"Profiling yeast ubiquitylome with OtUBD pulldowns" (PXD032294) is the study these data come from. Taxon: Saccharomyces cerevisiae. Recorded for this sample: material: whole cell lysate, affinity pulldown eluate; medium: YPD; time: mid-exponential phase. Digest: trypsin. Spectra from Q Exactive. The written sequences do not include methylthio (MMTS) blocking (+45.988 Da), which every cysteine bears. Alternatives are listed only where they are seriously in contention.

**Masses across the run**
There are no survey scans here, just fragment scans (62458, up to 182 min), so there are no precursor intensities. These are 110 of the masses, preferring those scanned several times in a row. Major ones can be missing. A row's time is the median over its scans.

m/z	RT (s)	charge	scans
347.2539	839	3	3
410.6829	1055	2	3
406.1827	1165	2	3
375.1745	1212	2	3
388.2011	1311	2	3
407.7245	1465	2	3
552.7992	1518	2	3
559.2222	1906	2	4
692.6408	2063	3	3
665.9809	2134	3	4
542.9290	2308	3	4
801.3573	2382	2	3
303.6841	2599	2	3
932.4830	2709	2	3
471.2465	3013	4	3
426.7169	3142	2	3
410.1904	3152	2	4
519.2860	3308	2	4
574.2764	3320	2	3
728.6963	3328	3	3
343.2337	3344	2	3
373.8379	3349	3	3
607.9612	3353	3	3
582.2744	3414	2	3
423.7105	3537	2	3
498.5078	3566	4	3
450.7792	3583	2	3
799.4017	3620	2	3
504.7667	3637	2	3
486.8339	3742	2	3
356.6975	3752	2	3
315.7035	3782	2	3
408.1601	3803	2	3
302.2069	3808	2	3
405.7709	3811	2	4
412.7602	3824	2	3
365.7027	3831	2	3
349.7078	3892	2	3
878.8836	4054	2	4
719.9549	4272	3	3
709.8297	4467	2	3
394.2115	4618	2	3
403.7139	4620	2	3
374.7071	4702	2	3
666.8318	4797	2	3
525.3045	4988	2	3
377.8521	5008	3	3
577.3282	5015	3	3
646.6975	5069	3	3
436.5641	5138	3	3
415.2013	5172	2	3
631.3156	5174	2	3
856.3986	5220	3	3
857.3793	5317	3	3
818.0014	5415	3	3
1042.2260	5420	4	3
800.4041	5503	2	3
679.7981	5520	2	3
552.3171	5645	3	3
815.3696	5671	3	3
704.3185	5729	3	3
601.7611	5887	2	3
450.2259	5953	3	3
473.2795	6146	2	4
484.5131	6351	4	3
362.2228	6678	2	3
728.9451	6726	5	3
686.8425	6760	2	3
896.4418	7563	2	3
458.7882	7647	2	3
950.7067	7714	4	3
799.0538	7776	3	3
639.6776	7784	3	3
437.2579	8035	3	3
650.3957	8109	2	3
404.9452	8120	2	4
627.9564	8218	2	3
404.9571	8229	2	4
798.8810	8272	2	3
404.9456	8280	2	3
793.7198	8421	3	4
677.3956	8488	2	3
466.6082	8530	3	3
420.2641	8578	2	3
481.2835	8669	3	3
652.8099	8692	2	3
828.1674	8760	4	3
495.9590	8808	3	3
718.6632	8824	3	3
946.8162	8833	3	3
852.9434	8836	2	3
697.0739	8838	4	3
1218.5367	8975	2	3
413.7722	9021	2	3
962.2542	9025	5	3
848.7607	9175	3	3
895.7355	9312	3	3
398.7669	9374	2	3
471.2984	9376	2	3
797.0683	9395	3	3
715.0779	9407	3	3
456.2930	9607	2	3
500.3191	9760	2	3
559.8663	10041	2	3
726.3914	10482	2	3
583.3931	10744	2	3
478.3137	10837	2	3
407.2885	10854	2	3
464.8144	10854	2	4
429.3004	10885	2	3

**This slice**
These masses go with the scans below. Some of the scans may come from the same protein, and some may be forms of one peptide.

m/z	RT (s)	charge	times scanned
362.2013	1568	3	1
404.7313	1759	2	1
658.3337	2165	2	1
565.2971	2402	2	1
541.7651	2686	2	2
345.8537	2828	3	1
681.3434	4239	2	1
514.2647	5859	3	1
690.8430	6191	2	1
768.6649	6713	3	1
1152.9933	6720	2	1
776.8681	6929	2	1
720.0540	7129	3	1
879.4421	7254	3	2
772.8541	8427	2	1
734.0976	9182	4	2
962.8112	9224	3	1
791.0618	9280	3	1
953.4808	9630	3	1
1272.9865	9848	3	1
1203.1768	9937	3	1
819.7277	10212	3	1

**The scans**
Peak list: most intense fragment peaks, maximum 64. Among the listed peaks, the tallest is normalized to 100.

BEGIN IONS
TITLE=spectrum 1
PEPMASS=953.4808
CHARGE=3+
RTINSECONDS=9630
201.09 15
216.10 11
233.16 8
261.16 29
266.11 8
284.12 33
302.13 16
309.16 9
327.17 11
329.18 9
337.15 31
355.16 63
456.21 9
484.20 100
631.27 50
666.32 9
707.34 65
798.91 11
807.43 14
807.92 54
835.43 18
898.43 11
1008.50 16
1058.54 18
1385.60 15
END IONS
Peak identities: y2+ +NK (261.16) | y6+ (707.34) | y7+ +K (835.43) | y14++ (807.43) | b3+ +[Gln->pyro-Glu]-QAT (284.12) | b4+ +A (355.16) | b5+ +E (484.20) | b6+ +F (631.27) | y14-NH3++ (798.91) | b3-H2O+ (266.11) | b4-H2O+ (337.15) | b9-H2O+ (898.43) | a4+ (327.17) | a5+ (456.21) | AE internal (201.09) | TAE internal (302.13)
Peptide call: [Gln->pyro-Glu]-QATAEFLTALTDPNGFHLIKPGYENK (90%)
From: Protein SNQ2 (SNQ2, P32568)

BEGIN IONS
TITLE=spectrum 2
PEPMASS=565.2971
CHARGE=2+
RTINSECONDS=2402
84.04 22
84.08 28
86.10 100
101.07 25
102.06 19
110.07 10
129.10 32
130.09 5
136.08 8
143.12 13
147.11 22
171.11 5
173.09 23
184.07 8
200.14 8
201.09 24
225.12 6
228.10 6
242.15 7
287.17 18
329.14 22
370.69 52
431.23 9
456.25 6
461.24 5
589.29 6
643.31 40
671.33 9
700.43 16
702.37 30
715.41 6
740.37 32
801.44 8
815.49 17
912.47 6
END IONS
Peak identities: y1+ +K (147.11) | y4+ +NAE (461.24) | y5+ +Q (589.29) | y6+ +L (702.37) | y7+ +V (801.44) | b2+ +AE (201.09) | b3+ +Q (329.14) | y1-H2O+ (129.10) | y1-NH3+ (130.09) | y8-NH3+ (912.47) | y8-H2O++ (456.25) | a2+ (173.09) | imm. E-H2O (84.04) | imm. K-NH3 (84.08) | imm. L/I (86.10) | imm. Q (101.07) | imm. E (102.06)
Peptide call: AEQVLQNAEK (99%)
From: Fimbrin (SAC6, P32599)

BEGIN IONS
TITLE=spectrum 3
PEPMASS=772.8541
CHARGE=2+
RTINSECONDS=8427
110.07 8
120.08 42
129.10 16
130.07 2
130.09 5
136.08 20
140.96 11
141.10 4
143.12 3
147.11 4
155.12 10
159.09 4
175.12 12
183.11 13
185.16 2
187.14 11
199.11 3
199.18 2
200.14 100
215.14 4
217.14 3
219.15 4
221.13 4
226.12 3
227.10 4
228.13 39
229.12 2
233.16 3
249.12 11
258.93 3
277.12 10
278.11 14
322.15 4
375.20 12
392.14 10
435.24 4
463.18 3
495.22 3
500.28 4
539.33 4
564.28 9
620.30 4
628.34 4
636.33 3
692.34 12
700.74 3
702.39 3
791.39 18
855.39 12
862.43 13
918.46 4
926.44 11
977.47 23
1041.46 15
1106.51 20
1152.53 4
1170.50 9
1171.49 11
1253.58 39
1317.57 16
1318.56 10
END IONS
Peak identities: y1+ +R (175.12) | y2+ +M[Oxidation] (322.15) | y3+ +I (435.24) | y4+ +E (564.28) | y5+ +Q (692.34) | y6+ +Y (855.39) | y7+ +A (926.44) | y8+ +D (1041.46) | y9+ +E (1170.50) | y10+ +F (1317.57) | b2+ +NI (228.13) | b3+ +F (375.20) | y4-CH4SO+ (500.28) | y5-CH4SO+ (628.34) | y7-CH4SO+ (862.43) | y8-CH4SO+ (977.47) | y9-CH4SO+ (1106.51) | y10-CH4SO+ (1253.58) | a2+ (200.14) | FE-CO internal (249.12) | FE internal (277.12) | FED internal (392.14) | FEDA internal (463.18) | imm. F (120.08) | imm. Y (136.08) | y9+ isotope (1171.49)
Peptide call: NIFEDAYQEIM[Oxidation]R (99%)
From: E3 ubiquitin-protein ligase RSP5 (RSP5, P39940)

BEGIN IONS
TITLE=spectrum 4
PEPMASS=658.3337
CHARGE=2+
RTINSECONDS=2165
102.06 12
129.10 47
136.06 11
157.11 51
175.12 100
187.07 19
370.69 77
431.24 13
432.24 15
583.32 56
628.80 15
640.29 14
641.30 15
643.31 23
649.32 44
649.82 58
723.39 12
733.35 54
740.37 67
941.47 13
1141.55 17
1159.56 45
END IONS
Peak identities: y1+ +R (175.12) | y6+ (733.35) | y10+ (1159.56) | b5+ (583.32) | b8+ +QTE (941.47) | b10+ +AE (1141.55) | y1-H2O+ (157.11) | prec-H2O++ (649.32) | prec-NH3++ (649.82) | imm. E (102.06)
Peptide call: RPTLDQTEAER (90%)
From: E3 ubiquitin-protein ligase RSP5 (RSP5, P39940)

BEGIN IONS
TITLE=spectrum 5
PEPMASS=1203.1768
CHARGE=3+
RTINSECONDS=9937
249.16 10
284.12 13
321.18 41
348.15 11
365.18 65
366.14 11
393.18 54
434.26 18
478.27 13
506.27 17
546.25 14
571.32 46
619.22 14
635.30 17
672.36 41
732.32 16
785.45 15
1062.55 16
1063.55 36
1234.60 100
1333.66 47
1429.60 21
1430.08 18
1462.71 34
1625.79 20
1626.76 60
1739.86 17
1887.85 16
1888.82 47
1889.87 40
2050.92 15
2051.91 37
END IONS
Peak identities: y3+ +SSK (321.18) | y4+ +I (434.26) | y5+ +H (571.32) | y6+ +T (672.36) | y7+ +L (785.45) | y9+ +NY (1062.55) | y11+ +GD (1234.60) | y12+ +V (1333.66) | y13+ +E (1462.71) | y14+ +Y (1625.79) | y16+ +CI (1887.85) | y17+ +Y (2050.92) | b4+ (393.18) | b5+ +I (506.27) | b6+ +E (635.30) | b7-NH3+ (732.32) | a4+ (365.18) | a5+ (478.27) | PDA internal (284.12) | y9+ isotope (1063.55) | y17+ isotope (2051.91)
Peptide call: ATGYIENPDATSDCAYCIYEVGDNYLTHISSK as its M+2 isotope (60%); else ATGYIEN[Deamidated]PDATSDCAYCIYEVGDNYLTHISSK as its M+1 isotope (30%)
From: Protein SNQ2 (SNQ2, P32568)

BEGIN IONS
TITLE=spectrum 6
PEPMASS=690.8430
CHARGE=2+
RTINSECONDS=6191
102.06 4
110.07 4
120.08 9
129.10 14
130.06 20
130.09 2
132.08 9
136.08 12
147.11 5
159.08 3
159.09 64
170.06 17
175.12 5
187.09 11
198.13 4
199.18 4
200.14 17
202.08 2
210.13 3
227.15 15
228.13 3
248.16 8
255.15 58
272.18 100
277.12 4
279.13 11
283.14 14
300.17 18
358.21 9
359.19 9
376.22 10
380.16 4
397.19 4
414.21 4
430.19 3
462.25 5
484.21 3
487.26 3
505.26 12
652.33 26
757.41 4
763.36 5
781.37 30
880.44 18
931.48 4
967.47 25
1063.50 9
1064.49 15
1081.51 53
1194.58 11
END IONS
Peak identities: y1+ +K (147.11) | y2+ +T (248.16) | y3+ +Q (376.22) | y4+ +E (505.26) | y5+ +F (652.33) | y6+ +E (781.37) | y7+ +V (880.44) | y8+ +S (967.47) | y9+ +N (1081.51) | y10+ +L (1194.58) | b2+ +WL (300.17) | b3+ +N (414.21) | y1-H2O+ (129.10) | y1-NH3+ (130.09) | y3-H2O+ (358.21) | y3-NH3+ (359.19) | y6-H2O+ (763.36) | y9-H2O+ (1063.50) | y9-NH3+ (1064.49) | b3-NH3+ (397.19) | b4-NH3+ (484.21) | a2+ (272.18) | NS internal (202.08) | LN internal (228.13) | EF internal (277.12) | NSVE internal (430.19) | imm. E (102.06) | imm. F (120.08) | imm. W (159.09)
Peptide call: WLNSVEFEQTK (99%)
From: Protein SNQ2 (SNQ2, P32568)

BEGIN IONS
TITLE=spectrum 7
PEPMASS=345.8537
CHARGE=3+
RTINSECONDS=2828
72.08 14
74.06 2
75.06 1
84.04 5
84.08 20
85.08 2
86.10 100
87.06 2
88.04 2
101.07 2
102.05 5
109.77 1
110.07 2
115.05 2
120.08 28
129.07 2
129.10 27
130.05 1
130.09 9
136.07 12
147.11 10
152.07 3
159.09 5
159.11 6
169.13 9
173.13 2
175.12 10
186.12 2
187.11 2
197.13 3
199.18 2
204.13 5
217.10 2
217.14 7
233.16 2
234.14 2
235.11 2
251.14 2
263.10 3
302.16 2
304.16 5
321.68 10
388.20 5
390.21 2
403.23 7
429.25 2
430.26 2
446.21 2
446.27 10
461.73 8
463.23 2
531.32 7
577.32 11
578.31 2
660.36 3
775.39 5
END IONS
Peak identities: y1+ +R (175.12) | y2+ +E (304.16) | y3+ +V (403.23) | y4+ +K (531.32) | y5+ +E (660.36) | y6+ +D (775.39) | y6++ (388.20) | y7++ +F (461.73) | y5-H2O++ (321.68) | a2+ (233.16) | FD-CO internal (235.11) | FD internal (263.10) | imm. V (72.08) | imm. E-H2O (84.04) | imm. K-NH3 (84.08) | imm. L/I (86.10) | imm. D (88.04) | imm. E (102.05) | imm. F (120.08)
Peptide call: IFDEKVER (99%)
From: Trehalose synthase complex regulatory subunit TPS3 (TPS3, P38426)

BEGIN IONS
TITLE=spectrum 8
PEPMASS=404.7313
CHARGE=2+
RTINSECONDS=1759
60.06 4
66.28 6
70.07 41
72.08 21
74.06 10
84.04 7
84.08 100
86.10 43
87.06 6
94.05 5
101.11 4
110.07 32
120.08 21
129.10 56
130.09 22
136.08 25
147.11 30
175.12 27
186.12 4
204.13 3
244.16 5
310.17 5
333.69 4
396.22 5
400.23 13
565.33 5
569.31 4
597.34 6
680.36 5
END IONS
Peak identities: y1+ +K (147.11) | y2+ +Y (310.17) | y5+ +IAA (565.33) | y6+ +D (680.36) | y1-H2O+ (129.10) | y1-NH3+ (130.09) | a1+ (101.11) | prec-NH3++ (396.22) | imm. K-NH3 (84.08) | imm. L/I (86.10) | imm. Y (136.08)
Peptide call: KDIAAYK (98%)
From: Protein SNQ2 (SNQ2, P32568)

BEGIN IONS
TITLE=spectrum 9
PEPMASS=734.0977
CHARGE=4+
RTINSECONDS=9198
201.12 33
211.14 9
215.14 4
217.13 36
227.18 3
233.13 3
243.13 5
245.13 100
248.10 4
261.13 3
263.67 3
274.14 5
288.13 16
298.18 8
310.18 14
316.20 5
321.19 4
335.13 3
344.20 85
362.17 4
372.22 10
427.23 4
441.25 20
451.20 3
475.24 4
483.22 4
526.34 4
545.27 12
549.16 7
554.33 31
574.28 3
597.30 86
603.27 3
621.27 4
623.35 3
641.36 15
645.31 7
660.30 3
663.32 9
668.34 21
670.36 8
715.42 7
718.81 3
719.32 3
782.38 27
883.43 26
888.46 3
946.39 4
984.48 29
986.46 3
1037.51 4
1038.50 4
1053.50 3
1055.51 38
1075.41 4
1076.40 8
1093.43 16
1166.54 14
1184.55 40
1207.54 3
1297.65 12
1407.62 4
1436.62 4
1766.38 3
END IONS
Peak identities: -
Peptide call: unidentified

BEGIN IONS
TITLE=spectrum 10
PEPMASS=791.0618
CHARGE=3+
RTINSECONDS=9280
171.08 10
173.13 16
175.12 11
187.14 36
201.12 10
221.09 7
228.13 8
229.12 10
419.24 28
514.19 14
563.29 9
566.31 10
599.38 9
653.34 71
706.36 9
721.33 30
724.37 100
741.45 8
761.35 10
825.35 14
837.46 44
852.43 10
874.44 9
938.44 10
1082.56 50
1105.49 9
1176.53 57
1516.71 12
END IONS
Peak identities: y1+ +R (175.12) | y3+ +PF (419.24) | y4+ +F (566.31) | y5+ +S (653.34) | y6+ +A (724.37) | y7+ +L (837.46) | y10+ +GST (1082.56) | b2+ +GY (221.09) | b6+ (721.33) | b10+ (1105.49) | b11+ +A (1176.53) | y6-H2O+ (706.36) | b15-H2O+ (1516.71) | SL-CO internal (173.13) | SL internal (201.12)
Peptide call: GYSLYHPSAEAIGSTLASFPFR (99%)
From: Protein SNQ2 (SNQ2, P32568)

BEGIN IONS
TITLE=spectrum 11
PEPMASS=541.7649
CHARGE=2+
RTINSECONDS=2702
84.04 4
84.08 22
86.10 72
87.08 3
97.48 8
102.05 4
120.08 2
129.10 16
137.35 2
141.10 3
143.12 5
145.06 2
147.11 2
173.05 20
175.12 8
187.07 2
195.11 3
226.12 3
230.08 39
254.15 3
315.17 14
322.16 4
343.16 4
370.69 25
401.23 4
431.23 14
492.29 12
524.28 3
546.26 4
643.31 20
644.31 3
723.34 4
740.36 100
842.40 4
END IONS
Peak identities: -
Peptide call: unassigned

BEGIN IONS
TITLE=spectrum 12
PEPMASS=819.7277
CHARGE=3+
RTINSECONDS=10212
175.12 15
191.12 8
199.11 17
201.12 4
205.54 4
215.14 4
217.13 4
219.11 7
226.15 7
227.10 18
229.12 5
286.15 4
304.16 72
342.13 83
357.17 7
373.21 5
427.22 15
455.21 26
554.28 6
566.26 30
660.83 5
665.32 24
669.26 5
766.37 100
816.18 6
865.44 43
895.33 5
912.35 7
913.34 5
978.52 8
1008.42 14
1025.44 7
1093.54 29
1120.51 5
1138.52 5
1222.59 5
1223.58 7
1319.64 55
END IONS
Peak identities: y1+ +R (175.12) | y2+ +E (304.16) | y4+ +FD (566.26) | y5+ +V (665.32) | y6+ +T (766.37) | y7+ +V (865.44) | y8+ +L (978.52) | y9+ +D (1093.54) | y10+ +E (1222.59) | y11+ +P (1319.64) | b2+ +AF (219.11) | b6+ (669.26) | b8+ +NE (912.35) | b9+ +L (1025.44) | b10+ +I (1138.52) | y2-H2O+ (286.15) | b8-NH3+ (895.33) | b9-NH3+ (1008.42) | b10-H2O+ (1120.51) | a2+ (191.12) | PE-CO internal (199.11) | VT internal (201.12) | PE internal (227.10) | DL internal (229.12) | PED internal (342.13) | NEL internal (357.17) | IPED internal (455.21) | PEDLV internal (554.28)
Peptide call: AFMDGFNELIPEDLVTVFDER (99%)
From: E3 ubiquitin-protein ligase RSP5 (RSP5, P39940)

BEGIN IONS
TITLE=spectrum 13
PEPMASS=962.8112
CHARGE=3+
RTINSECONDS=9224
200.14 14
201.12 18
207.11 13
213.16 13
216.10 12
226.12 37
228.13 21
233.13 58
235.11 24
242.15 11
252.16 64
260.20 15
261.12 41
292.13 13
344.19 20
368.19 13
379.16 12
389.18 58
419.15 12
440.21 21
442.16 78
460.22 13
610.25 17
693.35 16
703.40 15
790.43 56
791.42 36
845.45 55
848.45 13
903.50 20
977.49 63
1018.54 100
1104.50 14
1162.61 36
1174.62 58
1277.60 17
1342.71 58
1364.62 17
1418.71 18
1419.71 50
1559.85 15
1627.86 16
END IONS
Peak identities: y2+ +LK (260.20) | y6+ (703.40) | y7+ +S (790.43) | y8+ +I (903.50) | y9+ +D (1018.54) | y11+ +GV (1174.62) | y13+ +PA (1342.71) | b3-H2O+ (344.19) | PAG internal (226.12) | AGV internal (228.13) | PAGVD internal (440.21) | PNDD internal (442.16)
Peptide call: LTFVYESVYPNDDPAGVDISSQDLLK as its M+1 isotope (90%)
From: NAD-specific glutamate dehydrogenase (GDH2, P33327)

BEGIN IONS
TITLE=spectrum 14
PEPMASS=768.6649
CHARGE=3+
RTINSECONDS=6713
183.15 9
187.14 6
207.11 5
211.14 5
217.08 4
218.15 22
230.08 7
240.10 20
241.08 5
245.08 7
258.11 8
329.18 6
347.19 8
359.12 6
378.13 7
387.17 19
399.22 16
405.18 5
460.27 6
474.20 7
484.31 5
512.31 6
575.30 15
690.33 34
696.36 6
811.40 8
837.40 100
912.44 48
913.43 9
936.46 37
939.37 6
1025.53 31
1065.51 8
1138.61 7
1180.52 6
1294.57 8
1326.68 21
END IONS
Peak identities: y2+ +AK (218.15) | y3+ +E (347.19) | y4+ +L (460.27) | y5+ +D (575.30) | y6+ +D (690.33) | y7+ +F (837.40) | y8+ +V (936.46) | y9+ +E (1065.51) | y10+ +D (1180.52) | y11+ +N (1294.57) | b2+ +EQ (258.11) | b3+ +F (405.18) | b9+ (939.37) | y3-H2O+ (329.18) | b2-H2O+ (240.10) | b2-NH3+ (241.08) | b3-H2O+ (387.17) | b4-H2O+ (474.20) | SE internal (217.08) | ND internal (230.08) | DE internal (245.08) | FDD internal (378.13)
Peptide call: EQFSSESSGANDEVFDDLEAK (99%)
From: Protein SNQ2 (SNQ2, P32568)

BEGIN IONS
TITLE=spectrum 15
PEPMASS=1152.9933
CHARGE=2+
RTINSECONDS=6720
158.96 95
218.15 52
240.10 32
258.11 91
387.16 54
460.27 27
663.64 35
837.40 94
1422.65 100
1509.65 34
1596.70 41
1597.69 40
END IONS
Peak identities: y2+ +AK (218.15) | y4+ +LE (460.27) | y7+ +FDD (837.40) | y13+ (1422.65) | y14+ +S (1509.65) | y15+ +S (1596.70) | b2+ +EQ (258.11) | b2-H2O+ (240.10) | b3-H2O+ (387.16)
Peptide call: EQFSSESSGANDEVFDDLEAK as its M+1 isotope (90%)
From: Protein SNQ2 (SNQ2, P32568)

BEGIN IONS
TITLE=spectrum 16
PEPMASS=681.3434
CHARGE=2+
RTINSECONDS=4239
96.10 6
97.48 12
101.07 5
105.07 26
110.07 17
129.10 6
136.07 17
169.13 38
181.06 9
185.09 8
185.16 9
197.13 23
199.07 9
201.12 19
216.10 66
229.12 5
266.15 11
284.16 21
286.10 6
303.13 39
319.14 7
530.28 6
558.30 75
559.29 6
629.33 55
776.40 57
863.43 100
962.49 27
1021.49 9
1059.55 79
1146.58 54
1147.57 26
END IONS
Peak identities: y5+ (558.30) | y6+ +A (629.33) | y7+ +F (776.40) | y8+ +S (863.43) | y9+ +V (962.49) | y10+ +P (1059.55) | y10++ (530.28) | y11+ +S (1146.58) | b2+ +SQ (216.10) | b3+ +S (303.13) | b2-NH3+ (199.07) | b3-NH3+ (286.10) | PV-CO internal (169.13) | SP internal (185.09) | PV internal (197.13) | SPV-H2O internal (266.15) | SPV internal (284.16) | imm. Q (101.07)
Peptide call: SQSPVSFAPTQGR (99%)
From: U1 SNP1-associating protein 1 (USA1, Q03714)

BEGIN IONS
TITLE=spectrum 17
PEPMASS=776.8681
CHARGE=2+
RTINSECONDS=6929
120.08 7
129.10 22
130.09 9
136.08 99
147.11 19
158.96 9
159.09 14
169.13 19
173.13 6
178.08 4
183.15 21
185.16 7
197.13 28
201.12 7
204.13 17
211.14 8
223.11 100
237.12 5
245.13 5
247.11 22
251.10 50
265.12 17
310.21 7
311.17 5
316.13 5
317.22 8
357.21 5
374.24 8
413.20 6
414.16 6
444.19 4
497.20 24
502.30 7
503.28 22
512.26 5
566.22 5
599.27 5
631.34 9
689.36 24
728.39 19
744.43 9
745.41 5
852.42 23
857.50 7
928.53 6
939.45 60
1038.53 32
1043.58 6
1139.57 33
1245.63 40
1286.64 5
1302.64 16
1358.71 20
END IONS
Peak identities: y1+ +K (147.11) | y3+ +QV (374.24) | y4+ +E (503.28) | y5+ +W (689.36) | y6+ +Y (852.42) | y7+ +S (939.45) | y8+ +V (1038.53) | y9+ +T (1139.57) | y10+ +Y (1302.64) | b2+ +SY (251.10) | b3+ +Y (414.16) | y1-H2O+ (129.10) | y1-NH3+ (130.09) | y3-NH3+ (357.21) | b4-H2O+ (497.20) | a2+ (223.11) | TV-CO internal (173.13) | TV internal (201.12) | YT-CO internal (237.12) | YT-H2O internal (247.11) | YT internal (265.12) | WE internal (316.13) | WEQ internal (444.19) | SYWE internal (566.22) | imm. Y (136.08) | imm. W (159.09)
Peptide call: SYYTVSYWEQVK (99%)
From: Protein SNQ2 (SNQ2, P32568)

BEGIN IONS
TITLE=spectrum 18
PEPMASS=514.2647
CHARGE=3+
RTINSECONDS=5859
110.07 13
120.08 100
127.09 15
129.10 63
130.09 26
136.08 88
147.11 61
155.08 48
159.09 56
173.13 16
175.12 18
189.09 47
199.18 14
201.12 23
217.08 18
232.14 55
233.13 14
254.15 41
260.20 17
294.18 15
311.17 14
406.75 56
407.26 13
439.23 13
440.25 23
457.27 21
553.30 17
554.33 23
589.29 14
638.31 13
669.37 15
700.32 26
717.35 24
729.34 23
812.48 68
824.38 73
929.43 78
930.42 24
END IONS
Peak identities: y1+ +K (147.11) | y2+ +F (294.18) | y5+ +NET (638.31) | y6+ +W (824.38) | b4+ (457.27) | b5+ +P (554.33) | y1-H2O+ (129.10) | y1-NH3+ (130.09) | b4-NH3+ (440.25) | imm. F (120.08) | imm. Y (136.08) | imm. W (159.09)
Peptide call: KTLNPYWNETFK (99%)
From: E3 ubiquitin-protein ligase RSP5 (RSP5, P39940)

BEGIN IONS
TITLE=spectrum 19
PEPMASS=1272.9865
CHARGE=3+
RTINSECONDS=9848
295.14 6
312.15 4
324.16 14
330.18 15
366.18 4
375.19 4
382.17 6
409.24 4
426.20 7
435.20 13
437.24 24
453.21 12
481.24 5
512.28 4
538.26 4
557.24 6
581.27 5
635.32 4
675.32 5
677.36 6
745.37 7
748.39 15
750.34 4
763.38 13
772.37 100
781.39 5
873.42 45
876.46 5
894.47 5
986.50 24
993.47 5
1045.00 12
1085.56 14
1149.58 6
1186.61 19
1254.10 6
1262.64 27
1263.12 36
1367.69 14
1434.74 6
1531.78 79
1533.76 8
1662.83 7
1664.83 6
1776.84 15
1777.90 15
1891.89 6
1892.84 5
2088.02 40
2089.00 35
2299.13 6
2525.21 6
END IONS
Peak identities: -
Peptide call: unassigned
Several fragments fit a peptide of similar m/z: ISFFAQSLSTPIPEPLPVDNMPTFTVLTPHYAER [z=3] - y4+ (538.26) | y5+ (675.32) | y6+ (772.37) | b7+ (781.39) | y7+ (873.42) | b8+ (894.47) | y10+ (1186.61) | y12+ (1434.74) | y13+ (1531.78) | y14+ (1662.83) | y18+ (2088.02)

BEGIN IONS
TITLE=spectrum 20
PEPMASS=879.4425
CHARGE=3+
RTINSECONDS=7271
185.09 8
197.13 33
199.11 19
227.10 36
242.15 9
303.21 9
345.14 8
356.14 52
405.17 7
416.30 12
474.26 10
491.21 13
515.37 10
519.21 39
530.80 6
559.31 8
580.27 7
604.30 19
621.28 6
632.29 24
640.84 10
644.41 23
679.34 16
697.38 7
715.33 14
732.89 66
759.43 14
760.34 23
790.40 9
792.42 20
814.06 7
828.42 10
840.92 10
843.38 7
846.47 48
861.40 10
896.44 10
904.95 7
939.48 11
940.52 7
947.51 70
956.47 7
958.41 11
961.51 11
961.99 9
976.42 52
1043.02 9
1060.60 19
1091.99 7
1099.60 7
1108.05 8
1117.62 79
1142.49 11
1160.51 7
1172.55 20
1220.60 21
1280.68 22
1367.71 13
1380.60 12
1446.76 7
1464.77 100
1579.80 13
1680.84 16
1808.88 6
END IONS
Peak identities: -
Peptide call: no peptide assigned

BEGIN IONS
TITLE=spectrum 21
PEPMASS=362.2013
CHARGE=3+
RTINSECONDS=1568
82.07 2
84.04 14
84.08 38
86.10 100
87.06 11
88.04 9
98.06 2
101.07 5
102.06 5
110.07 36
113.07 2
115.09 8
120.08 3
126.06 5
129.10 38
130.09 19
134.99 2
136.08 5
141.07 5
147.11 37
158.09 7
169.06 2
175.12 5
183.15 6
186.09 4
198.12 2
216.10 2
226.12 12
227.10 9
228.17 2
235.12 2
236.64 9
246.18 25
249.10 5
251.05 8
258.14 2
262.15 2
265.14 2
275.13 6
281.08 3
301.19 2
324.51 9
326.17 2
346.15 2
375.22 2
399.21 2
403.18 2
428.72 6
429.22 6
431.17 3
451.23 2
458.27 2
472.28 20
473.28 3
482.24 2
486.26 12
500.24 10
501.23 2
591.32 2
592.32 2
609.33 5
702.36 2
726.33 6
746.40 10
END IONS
Peak identities: y1+ +K (147.11) | y2+ +V (246.18) | y3+ +E (375.22) | y4+ +P (472.28) | y4++ (236.64) | y5+ +H (609.33) | y6+ +H (746.40) | y8++ +PQ (486.26) | y8+++ (324.51) | y1-H2O+ (129.10) | y1-NH3+ (130.09) | y2-H2O+ (228.17) | y5-H2O+ (591.32) | y5-NH3+ (592.32) | y7-H2O++ (428.72) | y7-NH3++ (429.22) | a2+ (183.15) | PQ-CO internal (198.12) | PQ internal (226.12) | PE internal (227.10) | HP internal (235.12) | HH internal (275.13) | PEV internal (326.17) | QHH internal (403.18) | PQHH internal (500.24) | PQHHPE internal (726.33) | imm. E-H2O (84.04) | imm. K-NH3 (84.08) | imm. L/I (86.10) | imm. Q (101.07) | imm. E (102.06) | imm. H (110.07)
Peptide call: LPQHHPEVK (99%)
From: Protein SCM4 (SCM4, P32564)

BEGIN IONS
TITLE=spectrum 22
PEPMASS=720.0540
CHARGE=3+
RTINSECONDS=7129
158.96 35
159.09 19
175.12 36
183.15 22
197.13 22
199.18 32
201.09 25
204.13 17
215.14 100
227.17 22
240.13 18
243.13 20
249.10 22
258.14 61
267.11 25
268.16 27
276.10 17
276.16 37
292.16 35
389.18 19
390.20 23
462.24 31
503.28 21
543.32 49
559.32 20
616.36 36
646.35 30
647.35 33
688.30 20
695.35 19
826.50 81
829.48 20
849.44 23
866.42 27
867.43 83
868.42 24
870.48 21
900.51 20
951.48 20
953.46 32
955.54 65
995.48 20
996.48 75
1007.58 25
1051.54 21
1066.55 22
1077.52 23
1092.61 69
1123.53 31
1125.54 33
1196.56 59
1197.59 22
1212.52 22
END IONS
Peak identities: y2+ +EK (276.16) | y5+ +GPI (543.32) | y8+ +GLL (826.50) | y9+ +E (955.54) | y10+ +H (1092.61) | b9+ (953.46) | b10+ +I (1066.55) | b13++ +HEG (695.35) | y2-H2O+ (258.14) | LGP internal (268.16)
Peptide call: GAYKEYIAGIHEGLLGPIEK (90%)
From: Mitochondrial import inner membrane translocase subunit TIM54 (TIM54, P47045)

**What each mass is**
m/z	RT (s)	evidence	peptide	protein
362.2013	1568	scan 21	LPQHHPEVK	SCM4
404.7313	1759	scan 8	KDIAAYK	SNQ2
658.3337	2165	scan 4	RPTLDQTEAER	RSP5
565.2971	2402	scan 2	AEQVLQNAEK	SAC6
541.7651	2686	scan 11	unknown	-
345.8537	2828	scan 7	IFDEKVER	TPS3
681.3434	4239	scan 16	SQSPVSFAPTQGR	USA1
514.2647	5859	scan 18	KTLNPYWNETFK	RSP5
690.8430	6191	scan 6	WLNSVEFEQTK	SNQ2
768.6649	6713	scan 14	EQFSSESSGANDEVFDDLEAK	SNQ2
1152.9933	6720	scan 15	EQFSSESSGANDEVFDDLEAK as its M+1 isotope	SNQ2
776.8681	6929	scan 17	SYYTVSYWEQVK	SNQ2
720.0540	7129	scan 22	GAYKEYIAGIHEGLLGPIEK	TIM54
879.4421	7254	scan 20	unknown	-
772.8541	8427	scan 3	NIFEDAYQEIM[Oxidation]R	RSP5
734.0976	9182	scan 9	unknown	-
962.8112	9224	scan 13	LTFVYESVYPNDDPAGVDISSQDLLK as its M+1 isotope	GDH2
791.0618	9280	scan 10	GYSLYHPSAEAIGSTLASFPFR	SNQ2
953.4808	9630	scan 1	[Gln->pyro-Glu]-QATAEFLTALTDPNGFHLIKPGYENK	SNQ2
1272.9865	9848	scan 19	unknown	-
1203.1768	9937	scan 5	ATGYIENPDATSDCAYCIYEVGDNYLTHISSK as its M+2 isotope (uncertain)	SNQ2
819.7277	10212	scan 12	AFMDGFNELIPEDLVTVFDER	RSP5

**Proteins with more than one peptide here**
- Scans 1, 5, 6, 8, 10, 14, 15 and 17: 7 peptides of Protein SNQ2 (SNQ2, P32568). These scans cover residues 412-437, 460-466, 494-505, 585-606, 830-850, 1128-1138 and 1416-1447 of its 1501 residues.
- Scans 3, 4, 12 and 18: 4 peptides of E3 ubiquitin-protein ligase RSP5 (RSP5, P39940). These scans cover residues 45-56, 259-269, 463-474 and 662-682 of its 809 residues.